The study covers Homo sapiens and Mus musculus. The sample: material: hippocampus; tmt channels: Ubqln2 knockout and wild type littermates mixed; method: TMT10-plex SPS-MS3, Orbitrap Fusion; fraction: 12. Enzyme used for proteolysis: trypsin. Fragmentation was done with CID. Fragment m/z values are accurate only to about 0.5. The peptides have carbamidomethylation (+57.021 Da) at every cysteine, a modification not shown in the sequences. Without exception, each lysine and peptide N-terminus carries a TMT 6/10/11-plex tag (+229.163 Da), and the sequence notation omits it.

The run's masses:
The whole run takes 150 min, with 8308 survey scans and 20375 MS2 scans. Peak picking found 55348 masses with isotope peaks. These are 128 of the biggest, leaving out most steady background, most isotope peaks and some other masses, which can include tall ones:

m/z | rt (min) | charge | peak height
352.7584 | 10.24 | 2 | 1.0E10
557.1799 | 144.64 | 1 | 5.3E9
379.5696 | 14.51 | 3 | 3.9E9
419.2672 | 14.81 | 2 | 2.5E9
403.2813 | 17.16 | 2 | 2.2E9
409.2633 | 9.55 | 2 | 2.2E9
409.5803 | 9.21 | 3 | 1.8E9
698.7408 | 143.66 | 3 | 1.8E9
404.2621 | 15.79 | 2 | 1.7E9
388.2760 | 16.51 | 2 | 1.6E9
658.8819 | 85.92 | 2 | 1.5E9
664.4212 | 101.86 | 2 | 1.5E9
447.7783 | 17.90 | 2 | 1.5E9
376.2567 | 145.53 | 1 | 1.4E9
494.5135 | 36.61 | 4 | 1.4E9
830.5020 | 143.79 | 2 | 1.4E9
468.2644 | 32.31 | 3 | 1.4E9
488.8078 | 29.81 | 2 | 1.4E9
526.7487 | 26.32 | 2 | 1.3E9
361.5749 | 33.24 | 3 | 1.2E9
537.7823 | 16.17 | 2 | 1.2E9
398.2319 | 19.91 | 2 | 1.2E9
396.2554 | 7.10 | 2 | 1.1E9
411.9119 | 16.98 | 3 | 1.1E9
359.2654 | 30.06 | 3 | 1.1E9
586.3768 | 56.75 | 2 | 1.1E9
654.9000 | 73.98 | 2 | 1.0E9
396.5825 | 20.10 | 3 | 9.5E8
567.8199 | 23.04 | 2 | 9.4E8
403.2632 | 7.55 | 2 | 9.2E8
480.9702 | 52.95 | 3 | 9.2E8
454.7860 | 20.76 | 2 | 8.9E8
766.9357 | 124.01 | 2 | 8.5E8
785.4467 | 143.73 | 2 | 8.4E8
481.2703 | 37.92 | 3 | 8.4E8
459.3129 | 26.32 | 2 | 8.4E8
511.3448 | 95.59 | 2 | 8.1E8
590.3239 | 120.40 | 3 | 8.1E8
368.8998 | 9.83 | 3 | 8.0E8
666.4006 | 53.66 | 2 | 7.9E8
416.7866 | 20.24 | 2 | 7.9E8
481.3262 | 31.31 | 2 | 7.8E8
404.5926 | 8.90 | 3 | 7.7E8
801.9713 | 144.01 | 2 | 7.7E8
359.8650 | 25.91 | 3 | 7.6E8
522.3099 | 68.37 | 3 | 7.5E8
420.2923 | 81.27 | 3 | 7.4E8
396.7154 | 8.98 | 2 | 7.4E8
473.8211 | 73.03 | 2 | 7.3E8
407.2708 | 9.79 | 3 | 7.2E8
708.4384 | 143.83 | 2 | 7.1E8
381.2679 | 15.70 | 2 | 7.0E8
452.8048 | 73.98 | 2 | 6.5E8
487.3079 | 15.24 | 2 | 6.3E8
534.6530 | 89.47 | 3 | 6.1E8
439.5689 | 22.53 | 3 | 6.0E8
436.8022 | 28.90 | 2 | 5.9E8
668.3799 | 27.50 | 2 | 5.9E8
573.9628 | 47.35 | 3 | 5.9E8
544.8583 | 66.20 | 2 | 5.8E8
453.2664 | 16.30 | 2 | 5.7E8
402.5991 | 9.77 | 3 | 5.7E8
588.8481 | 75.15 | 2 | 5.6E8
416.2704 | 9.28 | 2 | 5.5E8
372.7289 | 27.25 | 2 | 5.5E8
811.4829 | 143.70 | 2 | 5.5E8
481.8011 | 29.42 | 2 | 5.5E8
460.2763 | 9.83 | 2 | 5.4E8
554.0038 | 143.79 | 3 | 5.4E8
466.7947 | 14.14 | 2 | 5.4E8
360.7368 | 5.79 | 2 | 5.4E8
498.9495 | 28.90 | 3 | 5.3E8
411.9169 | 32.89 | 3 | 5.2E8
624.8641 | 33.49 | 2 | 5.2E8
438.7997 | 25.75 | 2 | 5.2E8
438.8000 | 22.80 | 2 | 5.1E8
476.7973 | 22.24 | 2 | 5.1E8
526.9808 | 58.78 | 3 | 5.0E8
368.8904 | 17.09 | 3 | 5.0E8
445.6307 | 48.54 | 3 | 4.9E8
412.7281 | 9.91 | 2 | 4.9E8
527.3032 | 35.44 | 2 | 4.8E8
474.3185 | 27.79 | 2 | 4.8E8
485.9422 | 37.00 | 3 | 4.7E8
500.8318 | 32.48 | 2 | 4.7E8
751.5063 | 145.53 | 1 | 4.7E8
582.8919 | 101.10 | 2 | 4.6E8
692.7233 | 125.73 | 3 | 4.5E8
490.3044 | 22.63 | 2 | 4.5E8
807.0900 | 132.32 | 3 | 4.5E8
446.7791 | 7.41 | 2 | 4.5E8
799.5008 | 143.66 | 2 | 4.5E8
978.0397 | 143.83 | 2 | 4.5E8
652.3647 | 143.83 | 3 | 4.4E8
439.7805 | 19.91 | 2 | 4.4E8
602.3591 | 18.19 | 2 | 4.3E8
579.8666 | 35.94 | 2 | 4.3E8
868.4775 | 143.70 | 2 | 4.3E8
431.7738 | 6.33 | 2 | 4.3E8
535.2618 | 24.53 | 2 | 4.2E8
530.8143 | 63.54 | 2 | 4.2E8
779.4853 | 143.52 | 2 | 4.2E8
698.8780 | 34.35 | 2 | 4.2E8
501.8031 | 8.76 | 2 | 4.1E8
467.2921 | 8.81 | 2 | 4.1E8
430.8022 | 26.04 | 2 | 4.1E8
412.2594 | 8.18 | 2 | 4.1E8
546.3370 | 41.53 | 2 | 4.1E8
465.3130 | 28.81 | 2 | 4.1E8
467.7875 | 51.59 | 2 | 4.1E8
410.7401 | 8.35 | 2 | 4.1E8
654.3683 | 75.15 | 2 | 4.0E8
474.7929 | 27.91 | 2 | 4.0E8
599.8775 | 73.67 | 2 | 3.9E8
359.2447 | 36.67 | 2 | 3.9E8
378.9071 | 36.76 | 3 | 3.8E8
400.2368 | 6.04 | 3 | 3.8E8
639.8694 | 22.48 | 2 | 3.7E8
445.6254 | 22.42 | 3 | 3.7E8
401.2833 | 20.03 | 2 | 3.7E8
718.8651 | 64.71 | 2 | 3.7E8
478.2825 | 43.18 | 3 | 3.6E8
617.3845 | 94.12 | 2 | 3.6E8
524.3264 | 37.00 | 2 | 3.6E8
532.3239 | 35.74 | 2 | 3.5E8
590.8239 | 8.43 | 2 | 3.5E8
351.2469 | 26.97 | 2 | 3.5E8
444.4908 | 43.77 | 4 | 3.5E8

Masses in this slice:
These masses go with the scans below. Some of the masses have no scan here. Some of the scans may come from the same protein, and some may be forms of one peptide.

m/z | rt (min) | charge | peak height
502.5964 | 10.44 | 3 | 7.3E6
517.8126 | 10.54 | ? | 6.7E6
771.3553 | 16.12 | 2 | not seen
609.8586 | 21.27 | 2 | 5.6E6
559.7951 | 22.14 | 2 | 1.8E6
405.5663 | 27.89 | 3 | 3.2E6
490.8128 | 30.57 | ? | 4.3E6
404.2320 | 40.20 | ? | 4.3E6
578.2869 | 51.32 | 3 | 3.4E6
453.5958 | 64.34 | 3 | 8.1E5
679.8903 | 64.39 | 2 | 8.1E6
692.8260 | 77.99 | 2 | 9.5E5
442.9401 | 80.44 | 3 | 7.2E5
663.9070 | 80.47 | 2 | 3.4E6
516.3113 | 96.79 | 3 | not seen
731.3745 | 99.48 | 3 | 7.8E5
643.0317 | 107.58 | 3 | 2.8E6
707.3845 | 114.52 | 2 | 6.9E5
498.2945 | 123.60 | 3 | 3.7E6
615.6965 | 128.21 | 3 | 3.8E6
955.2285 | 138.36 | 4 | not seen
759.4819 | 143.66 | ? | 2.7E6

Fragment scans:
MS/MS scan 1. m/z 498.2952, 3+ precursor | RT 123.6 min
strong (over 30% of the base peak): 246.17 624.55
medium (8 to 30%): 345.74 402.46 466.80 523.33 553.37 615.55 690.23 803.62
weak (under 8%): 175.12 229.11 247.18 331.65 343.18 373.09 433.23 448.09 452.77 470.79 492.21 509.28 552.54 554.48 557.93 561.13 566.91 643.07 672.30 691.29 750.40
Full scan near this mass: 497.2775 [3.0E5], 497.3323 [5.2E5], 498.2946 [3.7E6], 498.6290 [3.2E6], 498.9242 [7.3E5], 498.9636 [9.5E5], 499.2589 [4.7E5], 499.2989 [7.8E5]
Ion assignments: 246.17 [y2], 448.09 [y4], 561.13 [y5], 690.23 [y6], 553.37 [b3], 803.62 [b5], 466.80 [b6^2+], 523.33 [b7^2+], 624.55 [b9^2+], 557.93 [b8-18^2+], 615.55 [b9-18^2+], 345.74 [y6^2+ or b4^2+], 402.46 [b5^2+ or y7^2+], 492.21 [precursor-18^3+], 554.48 [b3 isotope], 691.29 [y6 isotope]
Candidates:
  LPLHIELSDAR (99%)

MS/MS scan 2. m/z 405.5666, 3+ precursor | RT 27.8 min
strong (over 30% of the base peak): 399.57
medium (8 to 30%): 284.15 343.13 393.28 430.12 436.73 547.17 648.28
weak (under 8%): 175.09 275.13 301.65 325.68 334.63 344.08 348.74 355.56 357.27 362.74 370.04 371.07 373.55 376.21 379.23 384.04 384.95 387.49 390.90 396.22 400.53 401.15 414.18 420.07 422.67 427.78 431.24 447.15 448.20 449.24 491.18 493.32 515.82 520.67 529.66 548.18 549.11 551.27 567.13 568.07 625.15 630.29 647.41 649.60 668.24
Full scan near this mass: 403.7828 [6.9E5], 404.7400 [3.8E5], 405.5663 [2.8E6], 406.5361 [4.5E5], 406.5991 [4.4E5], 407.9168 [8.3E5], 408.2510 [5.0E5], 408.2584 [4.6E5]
Ion assignments: 343.13 [y3], 430.12 [y4], 567.13 [y5], 284.15 [y5^2+], 334.63 [y6^2+], 448.20 [b2], 547.17 [b3], 648.28 [b4], 393.28 [b5^2+], 436.73 [b6^2+], 520.67 [b8^2+], 630.29 [b4-18], 399.57 [precursor-18^3+], 431.24 [y4 isotope], 449.24 [b2 isotope], 548.18 [b3 isotope], 568.07 [y5 isotope]
Candidates:
  FAVTHSPAR (99%)

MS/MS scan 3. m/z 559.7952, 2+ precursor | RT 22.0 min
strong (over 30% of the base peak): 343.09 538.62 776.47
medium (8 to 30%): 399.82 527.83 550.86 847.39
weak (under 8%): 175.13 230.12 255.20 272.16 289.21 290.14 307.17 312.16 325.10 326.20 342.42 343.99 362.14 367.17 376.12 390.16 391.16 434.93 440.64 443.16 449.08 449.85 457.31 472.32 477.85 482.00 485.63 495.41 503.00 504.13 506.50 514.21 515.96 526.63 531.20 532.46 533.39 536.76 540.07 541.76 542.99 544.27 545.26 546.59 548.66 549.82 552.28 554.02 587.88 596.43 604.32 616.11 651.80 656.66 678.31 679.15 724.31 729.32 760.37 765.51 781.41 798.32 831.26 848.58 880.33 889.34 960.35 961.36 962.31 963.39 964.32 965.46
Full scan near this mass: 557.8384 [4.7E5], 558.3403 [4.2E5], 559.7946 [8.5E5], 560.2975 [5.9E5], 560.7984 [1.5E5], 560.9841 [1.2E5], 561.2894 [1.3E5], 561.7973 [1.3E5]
Ion assignments: 175.13 [y1], 272.16 [y2], 343.09 [y3], 729.32 [y7], 390.16 [b1], 776.47 [b5], 847.39 [b6], 255.20 [y2-17], 325.10 [y3-18], 326.20 [y3-17], 550.86 [precursor-18^2+], 391.16 [b1 isotope], 848.58 [b6 isotope]
Candidates:
  CITGDAPR (99%)

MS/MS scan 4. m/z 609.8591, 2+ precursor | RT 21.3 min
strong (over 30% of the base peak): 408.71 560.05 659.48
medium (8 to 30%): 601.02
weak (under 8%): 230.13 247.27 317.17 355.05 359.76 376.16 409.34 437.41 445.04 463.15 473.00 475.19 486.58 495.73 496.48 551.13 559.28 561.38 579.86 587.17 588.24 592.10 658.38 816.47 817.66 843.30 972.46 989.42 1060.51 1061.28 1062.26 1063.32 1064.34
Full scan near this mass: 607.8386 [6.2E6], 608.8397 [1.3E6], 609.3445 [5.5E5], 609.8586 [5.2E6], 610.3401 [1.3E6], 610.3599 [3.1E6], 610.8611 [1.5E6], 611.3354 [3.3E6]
Ion assignments: 376.16 [y1], 659.48 [y4], 445.04 [b2], 560.05 [b3], 843.30 [b6], 601.02 [precursor-18^2+]
Candidates:
  SQDPSVK (85%)

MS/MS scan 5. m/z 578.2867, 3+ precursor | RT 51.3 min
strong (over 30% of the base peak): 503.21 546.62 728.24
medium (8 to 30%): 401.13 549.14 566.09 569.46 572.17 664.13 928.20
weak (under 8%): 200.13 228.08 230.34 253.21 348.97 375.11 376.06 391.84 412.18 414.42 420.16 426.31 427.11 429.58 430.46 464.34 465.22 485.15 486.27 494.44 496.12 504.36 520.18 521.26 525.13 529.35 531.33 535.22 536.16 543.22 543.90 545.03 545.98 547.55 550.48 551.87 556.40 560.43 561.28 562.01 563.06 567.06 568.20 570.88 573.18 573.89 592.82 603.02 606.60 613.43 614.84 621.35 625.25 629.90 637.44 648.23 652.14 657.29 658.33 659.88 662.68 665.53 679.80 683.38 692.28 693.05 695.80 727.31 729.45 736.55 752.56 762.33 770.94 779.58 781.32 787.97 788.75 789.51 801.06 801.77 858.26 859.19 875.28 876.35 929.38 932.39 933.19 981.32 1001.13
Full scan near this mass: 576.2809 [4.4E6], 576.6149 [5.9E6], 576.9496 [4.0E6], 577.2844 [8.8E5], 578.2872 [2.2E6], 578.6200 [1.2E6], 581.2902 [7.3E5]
Ion assignments: 420.16 [y4], 549.14 [y5], 664.13 [y6], 401.13 [y7^2+], 858.26 [y8], 503.21 [y9^2+], 695.80 [y14^2+], 485.15 [b3], 556.40 [b4], 613.43 [b5], 728.24 [b6], 875.28 [b7], 932.39 [b8], 535.22 [b9^2+], 592.82 [b10^2+], 657.29 [b11^2+], 572.17 [precursor-18^3+], 486.27 [b3 isotope], 859.19 [y8 isotope], 876.35 [b7 isotope], 933.19 [b8 isotope]
Candidates:
  LAAAGDFGHDEASSR (99%)

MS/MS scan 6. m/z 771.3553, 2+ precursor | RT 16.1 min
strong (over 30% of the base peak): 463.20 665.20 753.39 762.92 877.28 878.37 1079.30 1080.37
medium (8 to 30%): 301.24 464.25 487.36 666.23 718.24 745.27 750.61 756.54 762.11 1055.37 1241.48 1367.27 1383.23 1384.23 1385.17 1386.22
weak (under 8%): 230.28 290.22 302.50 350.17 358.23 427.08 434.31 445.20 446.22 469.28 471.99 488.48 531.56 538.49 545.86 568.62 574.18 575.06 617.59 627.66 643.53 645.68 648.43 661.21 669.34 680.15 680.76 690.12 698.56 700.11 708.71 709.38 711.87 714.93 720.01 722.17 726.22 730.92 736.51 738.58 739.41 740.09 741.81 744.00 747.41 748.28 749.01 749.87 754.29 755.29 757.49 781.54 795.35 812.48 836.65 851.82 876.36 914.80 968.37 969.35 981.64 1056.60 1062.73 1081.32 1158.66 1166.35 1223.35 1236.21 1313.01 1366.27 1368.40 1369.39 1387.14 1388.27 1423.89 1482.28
Ion assignments: 463.20 [y4], 665.20 [y6], 968.37 [y9], 1055.37 [y10], 1241.48 [y11], 301.24 [b1], 487.36 [b2], 574.18 [b3], 661.21 [b4], 877.28 [b6], 1079.30 [b8], 1166.35 [b9], 1367.27 [b11], 445.20 [y4-18], 1223.35 [y11-18], 469.28 [b2-18], 745.27 [b5-17], 464.25 [y4 isotope], 488.48 [b2 isotope], 575.06 [b3 isotope], 666.23 [y6 isotope], 878.37 [b6 isotope], 969.35 [y9 isotope], 1080.37 [b8 isotope], 1368.40 [b11 isotope]
Candidates:
  AWSSTDSDSSNR (99%)

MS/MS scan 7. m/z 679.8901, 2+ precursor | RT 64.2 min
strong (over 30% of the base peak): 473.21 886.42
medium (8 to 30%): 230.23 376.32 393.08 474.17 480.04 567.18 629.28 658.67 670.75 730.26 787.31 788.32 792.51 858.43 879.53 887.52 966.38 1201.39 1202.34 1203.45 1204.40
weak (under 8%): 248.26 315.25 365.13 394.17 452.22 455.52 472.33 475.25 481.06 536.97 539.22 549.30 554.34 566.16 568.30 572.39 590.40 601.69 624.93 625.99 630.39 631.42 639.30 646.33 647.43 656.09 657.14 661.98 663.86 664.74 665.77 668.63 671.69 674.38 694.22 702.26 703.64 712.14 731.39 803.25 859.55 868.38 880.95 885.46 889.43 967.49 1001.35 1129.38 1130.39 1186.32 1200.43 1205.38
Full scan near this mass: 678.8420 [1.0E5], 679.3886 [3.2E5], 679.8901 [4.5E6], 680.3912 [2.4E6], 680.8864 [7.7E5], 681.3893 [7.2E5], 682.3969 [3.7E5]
Ion assignments: 376.32 [y1], 473.21 [y2], 572.39 [y3], 629.28 [y4], 792.51 [y5], 879.53 [y6], 966.38 [y7], 393.08 [b1], 480.04 [b2], 567.18 [b3], 730.26 [b4], 787.31 [b5], 886.42 [b6], 712.14 [b4-18], 868.38 [b6-18], 365.13 [a1], 452.22 [a2], 539.22 [a3], 702.26 [a4], 858.43 [a6], 670.75 [precursor-18^2+], 394.17 [b1 isotope], 474.17 [y2 isotope], 481.06 [b2 isotope], 568.30 [b3 isotope], 630.39 [y4 isotope], 731.39 [b4 isotope], 788.32 [b5 isotope], 887.52 [b6 isotope], 967.49 [y7 isotope]
Candidates:
  YSSYGVPK (99%)

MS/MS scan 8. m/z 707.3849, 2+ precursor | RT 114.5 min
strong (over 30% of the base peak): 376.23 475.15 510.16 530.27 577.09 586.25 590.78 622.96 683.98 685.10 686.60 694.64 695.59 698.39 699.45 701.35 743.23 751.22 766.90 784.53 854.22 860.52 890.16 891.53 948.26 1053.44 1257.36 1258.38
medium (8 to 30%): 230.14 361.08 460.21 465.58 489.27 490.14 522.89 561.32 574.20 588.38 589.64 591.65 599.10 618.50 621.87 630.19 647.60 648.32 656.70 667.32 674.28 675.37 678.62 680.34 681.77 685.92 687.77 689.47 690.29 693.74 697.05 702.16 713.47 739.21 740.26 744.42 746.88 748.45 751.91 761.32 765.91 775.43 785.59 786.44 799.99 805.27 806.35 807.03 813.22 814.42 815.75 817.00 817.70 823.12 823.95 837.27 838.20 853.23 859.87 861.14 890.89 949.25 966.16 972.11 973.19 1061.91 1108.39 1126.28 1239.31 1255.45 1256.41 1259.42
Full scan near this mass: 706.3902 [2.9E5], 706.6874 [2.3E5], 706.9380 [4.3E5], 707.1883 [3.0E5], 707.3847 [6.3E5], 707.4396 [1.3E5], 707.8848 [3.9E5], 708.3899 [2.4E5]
Ion assignments: 460.21 [y4], 561.32 [y5], 674.28 [y6], 1053.44 [y9], 361.08 [b1], 577.09 [b3], 740.26 [b4], 698.39 [precursor-18^2+]
Candidates:
  MSEYITTALR (99%)

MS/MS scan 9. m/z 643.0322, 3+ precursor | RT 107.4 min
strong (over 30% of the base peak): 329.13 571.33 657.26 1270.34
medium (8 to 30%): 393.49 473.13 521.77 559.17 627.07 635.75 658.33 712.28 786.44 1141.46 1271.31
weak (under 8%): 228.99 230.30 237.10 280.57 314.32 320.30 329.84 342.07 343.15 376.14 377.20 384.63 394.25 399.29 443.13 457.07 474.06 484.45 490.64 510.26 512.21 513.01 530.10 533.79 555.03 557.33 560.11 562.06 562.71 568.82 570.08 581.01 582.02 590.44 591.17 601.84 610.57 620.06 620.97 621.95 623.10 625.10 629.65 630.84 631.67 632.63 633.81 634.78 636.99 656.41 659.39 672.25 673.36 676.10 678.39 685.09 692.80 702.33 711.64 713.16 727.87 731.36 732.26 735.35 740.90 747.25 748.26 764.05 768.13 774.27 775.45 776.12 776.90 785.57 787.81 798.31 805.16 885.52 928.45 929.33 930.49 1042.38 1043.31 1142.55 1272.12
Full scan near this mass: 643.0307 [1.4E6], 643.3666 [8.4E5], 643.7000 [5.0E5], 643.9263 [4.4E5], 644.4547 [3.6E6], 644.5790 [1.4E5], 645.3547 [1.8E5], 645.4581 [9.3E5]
Ion assignments: 376.14 [y1], 473.13 [y2], 657.26 [y4], 329.13 [y4^2+], 786.44 [y5], 393.49 [y5^2+], 557.33 [y8^2+], 559.17 [b3], 929.33 [b7], 1042.38 [b8], 521.77 [b8^2+], 1141.46 [b9], 571.33 [b9^2+], 1270.34 [b10], 635.75 [b10^2+], 727.87 [b12^2+], 474.06 [y2 isotope], 658.33 [y4 isotope], 930.49 [b7 isotope], 1043.31 [b8 isotope], 1142.55 [b9 isotope], 1271.31 [b10 isotope]
Candidates:
  LSEPGTDLVEPSPK (99%)

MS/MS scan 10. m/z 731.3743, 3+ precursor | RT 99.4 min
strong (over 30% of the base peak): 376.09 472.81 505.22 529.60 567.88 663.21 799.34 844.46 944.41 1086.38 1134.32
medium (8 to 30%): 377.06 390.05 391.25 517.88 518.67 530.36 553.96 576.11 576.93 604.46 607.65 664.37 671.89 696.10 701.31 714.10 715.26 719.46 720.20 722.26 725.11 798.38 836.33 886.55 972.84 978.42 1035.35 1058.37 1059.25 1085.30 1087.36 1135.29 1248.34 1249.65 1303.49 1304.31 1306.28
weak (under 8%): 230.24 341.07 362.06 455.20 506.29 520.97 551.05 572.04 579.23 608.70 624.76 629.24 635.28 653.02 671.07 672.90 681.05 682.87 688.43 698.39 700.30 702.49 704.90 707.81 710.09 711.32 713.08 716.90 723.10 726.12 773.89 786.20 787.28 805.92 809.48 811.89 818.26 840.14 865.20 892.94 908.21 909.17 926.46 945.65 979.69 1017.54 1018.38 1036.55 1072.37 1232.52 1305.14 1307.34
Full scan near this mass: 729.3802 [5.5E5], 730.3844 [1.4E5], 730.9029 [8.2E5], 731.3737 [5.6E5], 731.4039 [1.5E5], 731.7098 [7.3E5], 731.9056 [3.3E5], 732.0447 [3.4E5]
Ion assignments: 376.09 [y1], 505.22 [y2], 604.46 [y3], 944.41 [y6], 472.81 [y6^2+], 1058.37 [y7], 529.60 [y7^2+], 579.23 [y8^2+], 607.65 [y9^2+], 576.11 [b3], 865.20 [b5], 978.42 [b6], 1035.35 [b7], 518.67 [b7^2+], 1134.32 [b8], 567.88 [b8^2+], 1248.34 [b9], 624.76 [b9^2+], 844.46 [b13^2+], 715.26 [y4-17], 926.46 [y6-18], 506.29 [y2 isotope], 1059.25 [y7 isotope], 1135.29 [b8 isotope]
Candidates:
  VSCCELGVNPDQVEK (99%)

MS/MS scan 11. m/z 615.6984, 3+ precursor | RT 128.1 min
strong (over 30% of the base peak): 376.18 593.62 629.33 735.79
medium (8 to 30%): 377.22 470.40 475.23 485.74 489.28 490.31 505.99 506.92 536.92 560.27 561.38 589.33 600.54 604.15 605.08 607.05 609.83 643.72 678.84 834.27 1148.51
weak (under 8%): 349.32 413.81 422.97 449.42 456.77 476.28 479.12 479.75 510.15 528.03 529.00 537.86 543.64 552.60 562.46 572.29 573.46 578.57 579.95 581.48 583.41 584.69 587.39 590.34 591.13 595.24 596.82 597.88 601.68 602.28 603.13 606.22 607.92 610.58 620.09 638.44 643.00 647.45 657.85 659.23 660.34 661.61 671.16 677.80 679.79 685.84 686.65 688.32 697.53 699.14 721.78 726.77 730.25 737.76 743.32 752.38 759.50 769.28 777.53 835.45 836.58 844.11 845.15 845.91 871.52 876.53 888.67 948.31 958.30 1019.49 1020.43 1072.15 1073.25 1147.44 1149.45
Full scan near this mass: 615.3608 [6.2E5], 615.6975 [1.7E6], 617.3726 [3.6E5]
Ion assignments: 376.18 [y1], 475.23 [y2], 589.33 [y3], 660.34 [y4], 629.33 [b4], 743.32 [b5], 536.92 [b8^2+], 593.62 [b9^2+], 735.79 [b12^2+], 470.40 [b7-18^2+], 609.83 [precursor-18^3+], 377.22 [y1 isotope], 476.28 [y2 isotope], 590.34 [y3 isotope]
Candidates:
  TALNNTLDLANVK (99%)

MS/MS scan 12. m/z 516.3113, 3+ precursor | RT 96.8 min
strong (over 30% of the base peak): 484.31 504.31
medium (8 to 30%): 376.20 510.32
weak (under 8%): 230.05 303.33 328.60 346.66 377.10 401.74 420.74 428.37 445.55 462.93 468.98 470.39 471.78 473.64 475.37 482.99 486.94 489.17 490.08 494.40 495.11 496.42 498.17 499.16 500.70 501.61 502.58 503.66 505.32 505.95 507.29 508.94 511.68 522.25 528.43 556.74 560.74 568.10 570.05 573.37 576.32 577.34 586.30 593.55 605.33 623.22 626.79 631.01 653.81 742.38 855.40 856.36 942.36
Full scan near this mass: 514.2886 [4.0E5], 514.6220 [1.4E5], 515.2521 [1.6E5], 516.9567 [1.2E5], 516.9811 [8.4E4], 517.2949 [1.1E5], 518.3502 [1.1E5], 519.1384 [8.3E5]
Ion assignments: 376.20 [y1], 504.31 [y2], 605.33 [y3], 303.33 [y3^2+], 855.40 [b6], 428.37 [b6^2+], 471.78 [b7^2+], 522.25 [b8^2+], 586.30 [b9^2+], 577.34 [b9-18^2+], 377.10 [y1 isotope], 505.32 [y2 isotope], 856.36 [b6 isotope]
Candidates:
  LNAVDLSTQK (98%)

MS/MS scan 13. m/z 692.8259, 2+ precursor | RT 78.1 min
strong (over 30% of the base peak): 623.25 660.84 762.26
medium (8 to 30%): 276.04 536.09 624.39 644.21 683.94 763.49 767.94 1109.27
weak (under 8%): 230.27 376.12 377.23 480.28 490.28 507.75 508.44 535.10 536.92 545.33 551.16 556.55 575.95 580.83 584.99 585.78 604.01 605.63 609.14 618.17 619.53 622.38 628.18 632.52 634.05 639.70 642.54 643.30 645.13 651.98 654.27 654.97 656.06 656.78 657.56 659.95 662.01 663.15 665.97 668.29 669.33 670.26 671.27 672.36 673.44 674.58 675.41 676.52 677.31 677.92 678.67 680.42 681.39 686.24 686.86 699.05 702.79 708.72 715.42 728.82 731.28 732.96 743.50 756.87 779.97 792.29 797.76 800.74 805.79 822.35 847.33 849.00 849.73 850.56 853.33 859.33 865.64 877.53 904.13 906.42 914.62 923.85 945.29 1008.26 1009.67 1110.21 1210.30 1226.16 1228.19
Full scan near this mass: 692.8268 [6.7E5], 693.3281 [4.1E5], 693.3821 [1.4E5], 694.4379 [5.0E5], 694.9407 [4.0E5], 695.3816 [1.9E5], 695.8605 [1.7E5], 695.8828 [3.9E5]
Ion assignments: 276.04 [y2], 536.09 [y4], 762.26 [y6], 1008.26 [y8], 377.23 [b1], 623.25 [b3], 1109.27 [b7], 683.94 [precursor-18^2+], 536.92 [y4 isotope], 624.39 [b3 isotope], 1110.21 [b7 isotope]
Candidates:
  FMDPEMETR (95%)

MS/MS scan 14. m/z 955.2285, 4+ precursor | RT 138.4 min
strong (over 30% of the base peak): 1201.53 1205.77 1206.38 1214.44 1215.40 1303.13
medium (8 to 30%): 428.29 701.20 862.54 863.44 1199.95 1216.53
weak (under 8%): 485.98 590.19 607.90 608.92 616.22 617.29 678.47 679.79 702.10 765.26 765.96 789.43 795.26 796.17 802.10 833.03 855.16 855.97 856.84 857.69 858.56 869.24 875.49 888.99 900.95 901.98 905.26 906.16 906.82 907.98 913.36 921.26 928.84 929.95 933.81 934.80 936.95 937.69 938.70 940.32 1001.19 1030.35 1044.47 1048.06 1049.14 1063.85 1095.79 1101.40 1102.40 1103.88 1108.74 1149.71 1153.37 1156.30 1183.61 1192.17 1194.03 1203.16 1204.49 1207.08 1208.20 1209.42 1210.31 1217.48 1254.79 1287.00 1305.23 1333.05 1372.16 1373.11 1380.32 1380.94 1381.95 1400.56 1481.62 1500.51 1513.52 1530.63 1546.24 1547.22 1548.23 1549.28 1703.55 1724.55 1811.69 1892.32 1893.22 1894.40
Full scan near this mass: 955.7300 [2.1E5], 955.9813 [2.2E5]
Ion assignments: -
Candidates: no reliable match

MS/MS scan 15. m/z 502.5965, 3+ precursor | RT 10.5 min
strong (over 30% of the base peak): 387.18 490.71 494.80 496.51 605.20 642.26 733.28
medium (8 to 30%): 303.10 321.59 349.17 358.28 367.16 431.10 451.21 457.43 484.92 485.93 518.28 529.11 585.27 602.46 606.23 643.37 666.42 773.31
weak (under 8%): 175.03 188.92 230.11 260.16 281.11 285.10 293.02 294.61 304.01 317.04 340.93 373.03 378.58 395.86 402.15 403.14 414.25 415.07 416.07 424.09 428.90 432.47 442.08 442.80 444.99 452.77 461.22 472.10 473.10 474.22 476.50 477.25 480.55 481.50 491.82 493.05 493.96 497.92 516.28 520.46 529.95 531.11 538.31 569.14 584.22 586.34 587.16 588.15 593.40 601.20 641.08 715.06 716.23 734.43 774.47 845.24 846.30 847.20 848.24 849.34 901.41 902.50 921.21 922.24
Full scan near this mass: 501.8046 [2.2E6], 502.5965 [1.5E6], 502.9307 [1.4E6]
Ion assignments: 175.03 [y1], 303.10 [y2], 431.10 [y3], 518.28 [y4], 605.20 [y5], 733.28 [y6], 367.16 [y6^2+], 461.22 [y8^2+], 585.27 [b3], 642.26 [b4], 321.59 [b4^2+], 773.31 [b5], 387.18 [b5^2+], 901.41 [b6], 451.21 [b6^2+], 494.80 [b7^2+], 538.31 [b8^2+], 602.46 [b9^2+], 666.42 [b10^2+], 846.30 [y7-18], 529.11 [b8-18^2+], 358.28 [b1 or y6-18^2+], 496.51 [precursor-18^3+], 586.34 [b3 isotope], 606.23 [y5 isotope], 643.37 [b4 isotope], 734.43 [y6 isotope], 774.47 [b5 isotope], 847.20 [y7-18 isotope], 902.50 [b6 isotope]
Candidates:
  QVQGMQSSQQR (99%)

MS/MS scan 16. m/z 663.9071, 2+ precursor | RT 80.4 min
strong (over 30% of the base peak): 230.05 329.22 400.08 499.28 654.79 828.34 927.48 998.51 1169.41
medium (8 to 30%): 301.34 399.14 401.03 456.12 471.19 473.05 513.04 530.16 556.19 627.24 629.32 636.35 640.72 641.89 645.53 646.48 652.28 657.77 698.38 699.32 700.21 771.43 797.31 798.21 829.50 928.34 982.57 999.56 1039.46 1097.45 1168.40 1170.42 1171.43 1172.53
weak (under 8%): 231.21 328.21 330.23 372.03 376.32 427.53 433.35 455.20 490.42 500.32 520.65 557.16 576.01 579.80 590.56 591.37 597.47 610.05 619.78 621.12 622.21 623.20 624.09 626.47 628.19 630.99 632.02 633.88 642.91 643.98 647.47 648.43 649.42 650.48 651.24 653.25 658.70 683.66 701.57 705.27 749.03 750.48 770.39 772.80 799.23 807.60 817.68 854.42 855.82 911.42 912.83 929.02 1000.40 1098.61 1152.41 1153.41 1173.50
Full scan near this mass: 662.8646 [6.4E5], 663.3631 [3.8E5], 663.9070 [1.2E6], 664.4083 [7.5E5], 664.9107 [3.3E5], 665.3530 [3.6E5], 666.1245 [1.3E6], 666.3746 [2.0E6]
Ion assignments: 473.05 [y5], 530.16 [y6], 629.32 [y7], 700.21 [y8], 771.43 [y9], 828.34 [y10], 927.48 [y11], 998.51 [y12], 329.22 [b1], 400.08 [b2], 499.28 [b3], 556.19 [b4], 627.24 [b5], 698.38 [b6], 797.31 [b7], 854.42 [b8], 911.42 [b9], 982.57 [b10], 1039.46 [b11], 399.14 [y4-17], 455.20 [y5-18], 456.12 [y5-17], 471.19 [a3], 654.79 [precursor-18^2+], 401.03 [b2 isotope], 500.32 [b3 isotope], 557.16 [b4 isotope], 628.19 [b5 isotope], 699.32 [b6 isotope], 798.21 [b7 isotope], 829.50 [y10 isotope], 928.34 [y11 isotope], 999.56 [y12 isotope]
Candidates:
  VAVGAAVGGAGLR (99%)

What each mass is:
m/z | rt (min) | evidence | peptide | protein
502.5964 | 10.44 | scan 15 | QVQGMQSSQQR | Atp6v1g2
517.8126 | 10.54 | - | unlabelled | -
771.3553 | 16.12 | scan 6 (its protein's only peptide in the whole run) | AWSSTDSDSSNR | Arpp21 (rests on one peptide)
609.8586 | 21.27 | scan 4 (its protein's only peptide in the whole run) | SQDPSVK | Tp53bp2 (rests on one peptide)
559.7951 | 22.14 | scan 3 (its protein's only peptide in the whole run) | CITGDAPR | Usp35 (rests on one peptide)
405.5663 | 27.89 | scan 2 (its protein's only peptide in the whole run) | FAVTHSPAR | Pld2 (rests on one peptide)
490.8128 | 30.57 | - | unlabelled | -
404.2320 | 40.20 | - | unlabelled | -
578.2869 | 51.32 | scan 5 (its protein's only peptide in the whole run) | LAAAGDFGHDEASSR | SPTBN4 (rests on one peptide)
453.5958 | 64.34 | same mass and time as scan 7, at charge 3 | YSSYGVPK | Prickle2
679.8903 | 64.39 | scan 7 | YSSYGVPK | Prickle2
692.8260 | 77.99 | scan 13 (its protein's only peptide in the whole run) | FMDPEMETR | Adcy3 (rests on one peptide)
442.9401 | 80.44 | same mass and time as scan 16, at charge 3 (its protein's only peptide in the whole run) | VAVGAAVGGAGLR | Syt5 (rests on one peptide)
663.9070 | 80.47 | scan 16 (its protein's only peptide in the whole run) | VAVGAAVGGAGLR | Syt5 (rests on one peptide)
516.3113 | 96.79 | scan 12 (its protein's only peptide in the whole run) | LNAVDLSTQK | Olfml2b (rests on one peptide)
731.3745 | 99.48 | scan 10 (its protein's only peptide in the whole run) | VSCCELGVNPDQVEK | Ankrd40 (rests on one peptide)
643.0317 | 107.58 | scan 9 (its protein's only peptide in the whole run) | LSEPGTDLVEPSPK | Pdzd8 (rests on one peptide)
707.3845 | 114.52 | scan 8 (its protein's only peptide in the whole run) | MSEYITTALR | Rundc3a (rests on one peptide)
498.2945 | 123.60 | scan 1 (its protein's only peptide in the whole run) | LPLHIELSDAR | Tmem132e (rests on one peptide)
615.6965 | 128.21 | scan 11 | TALNNTLDLANVK | Washc5
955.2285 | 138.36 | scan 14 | unlabelled | -
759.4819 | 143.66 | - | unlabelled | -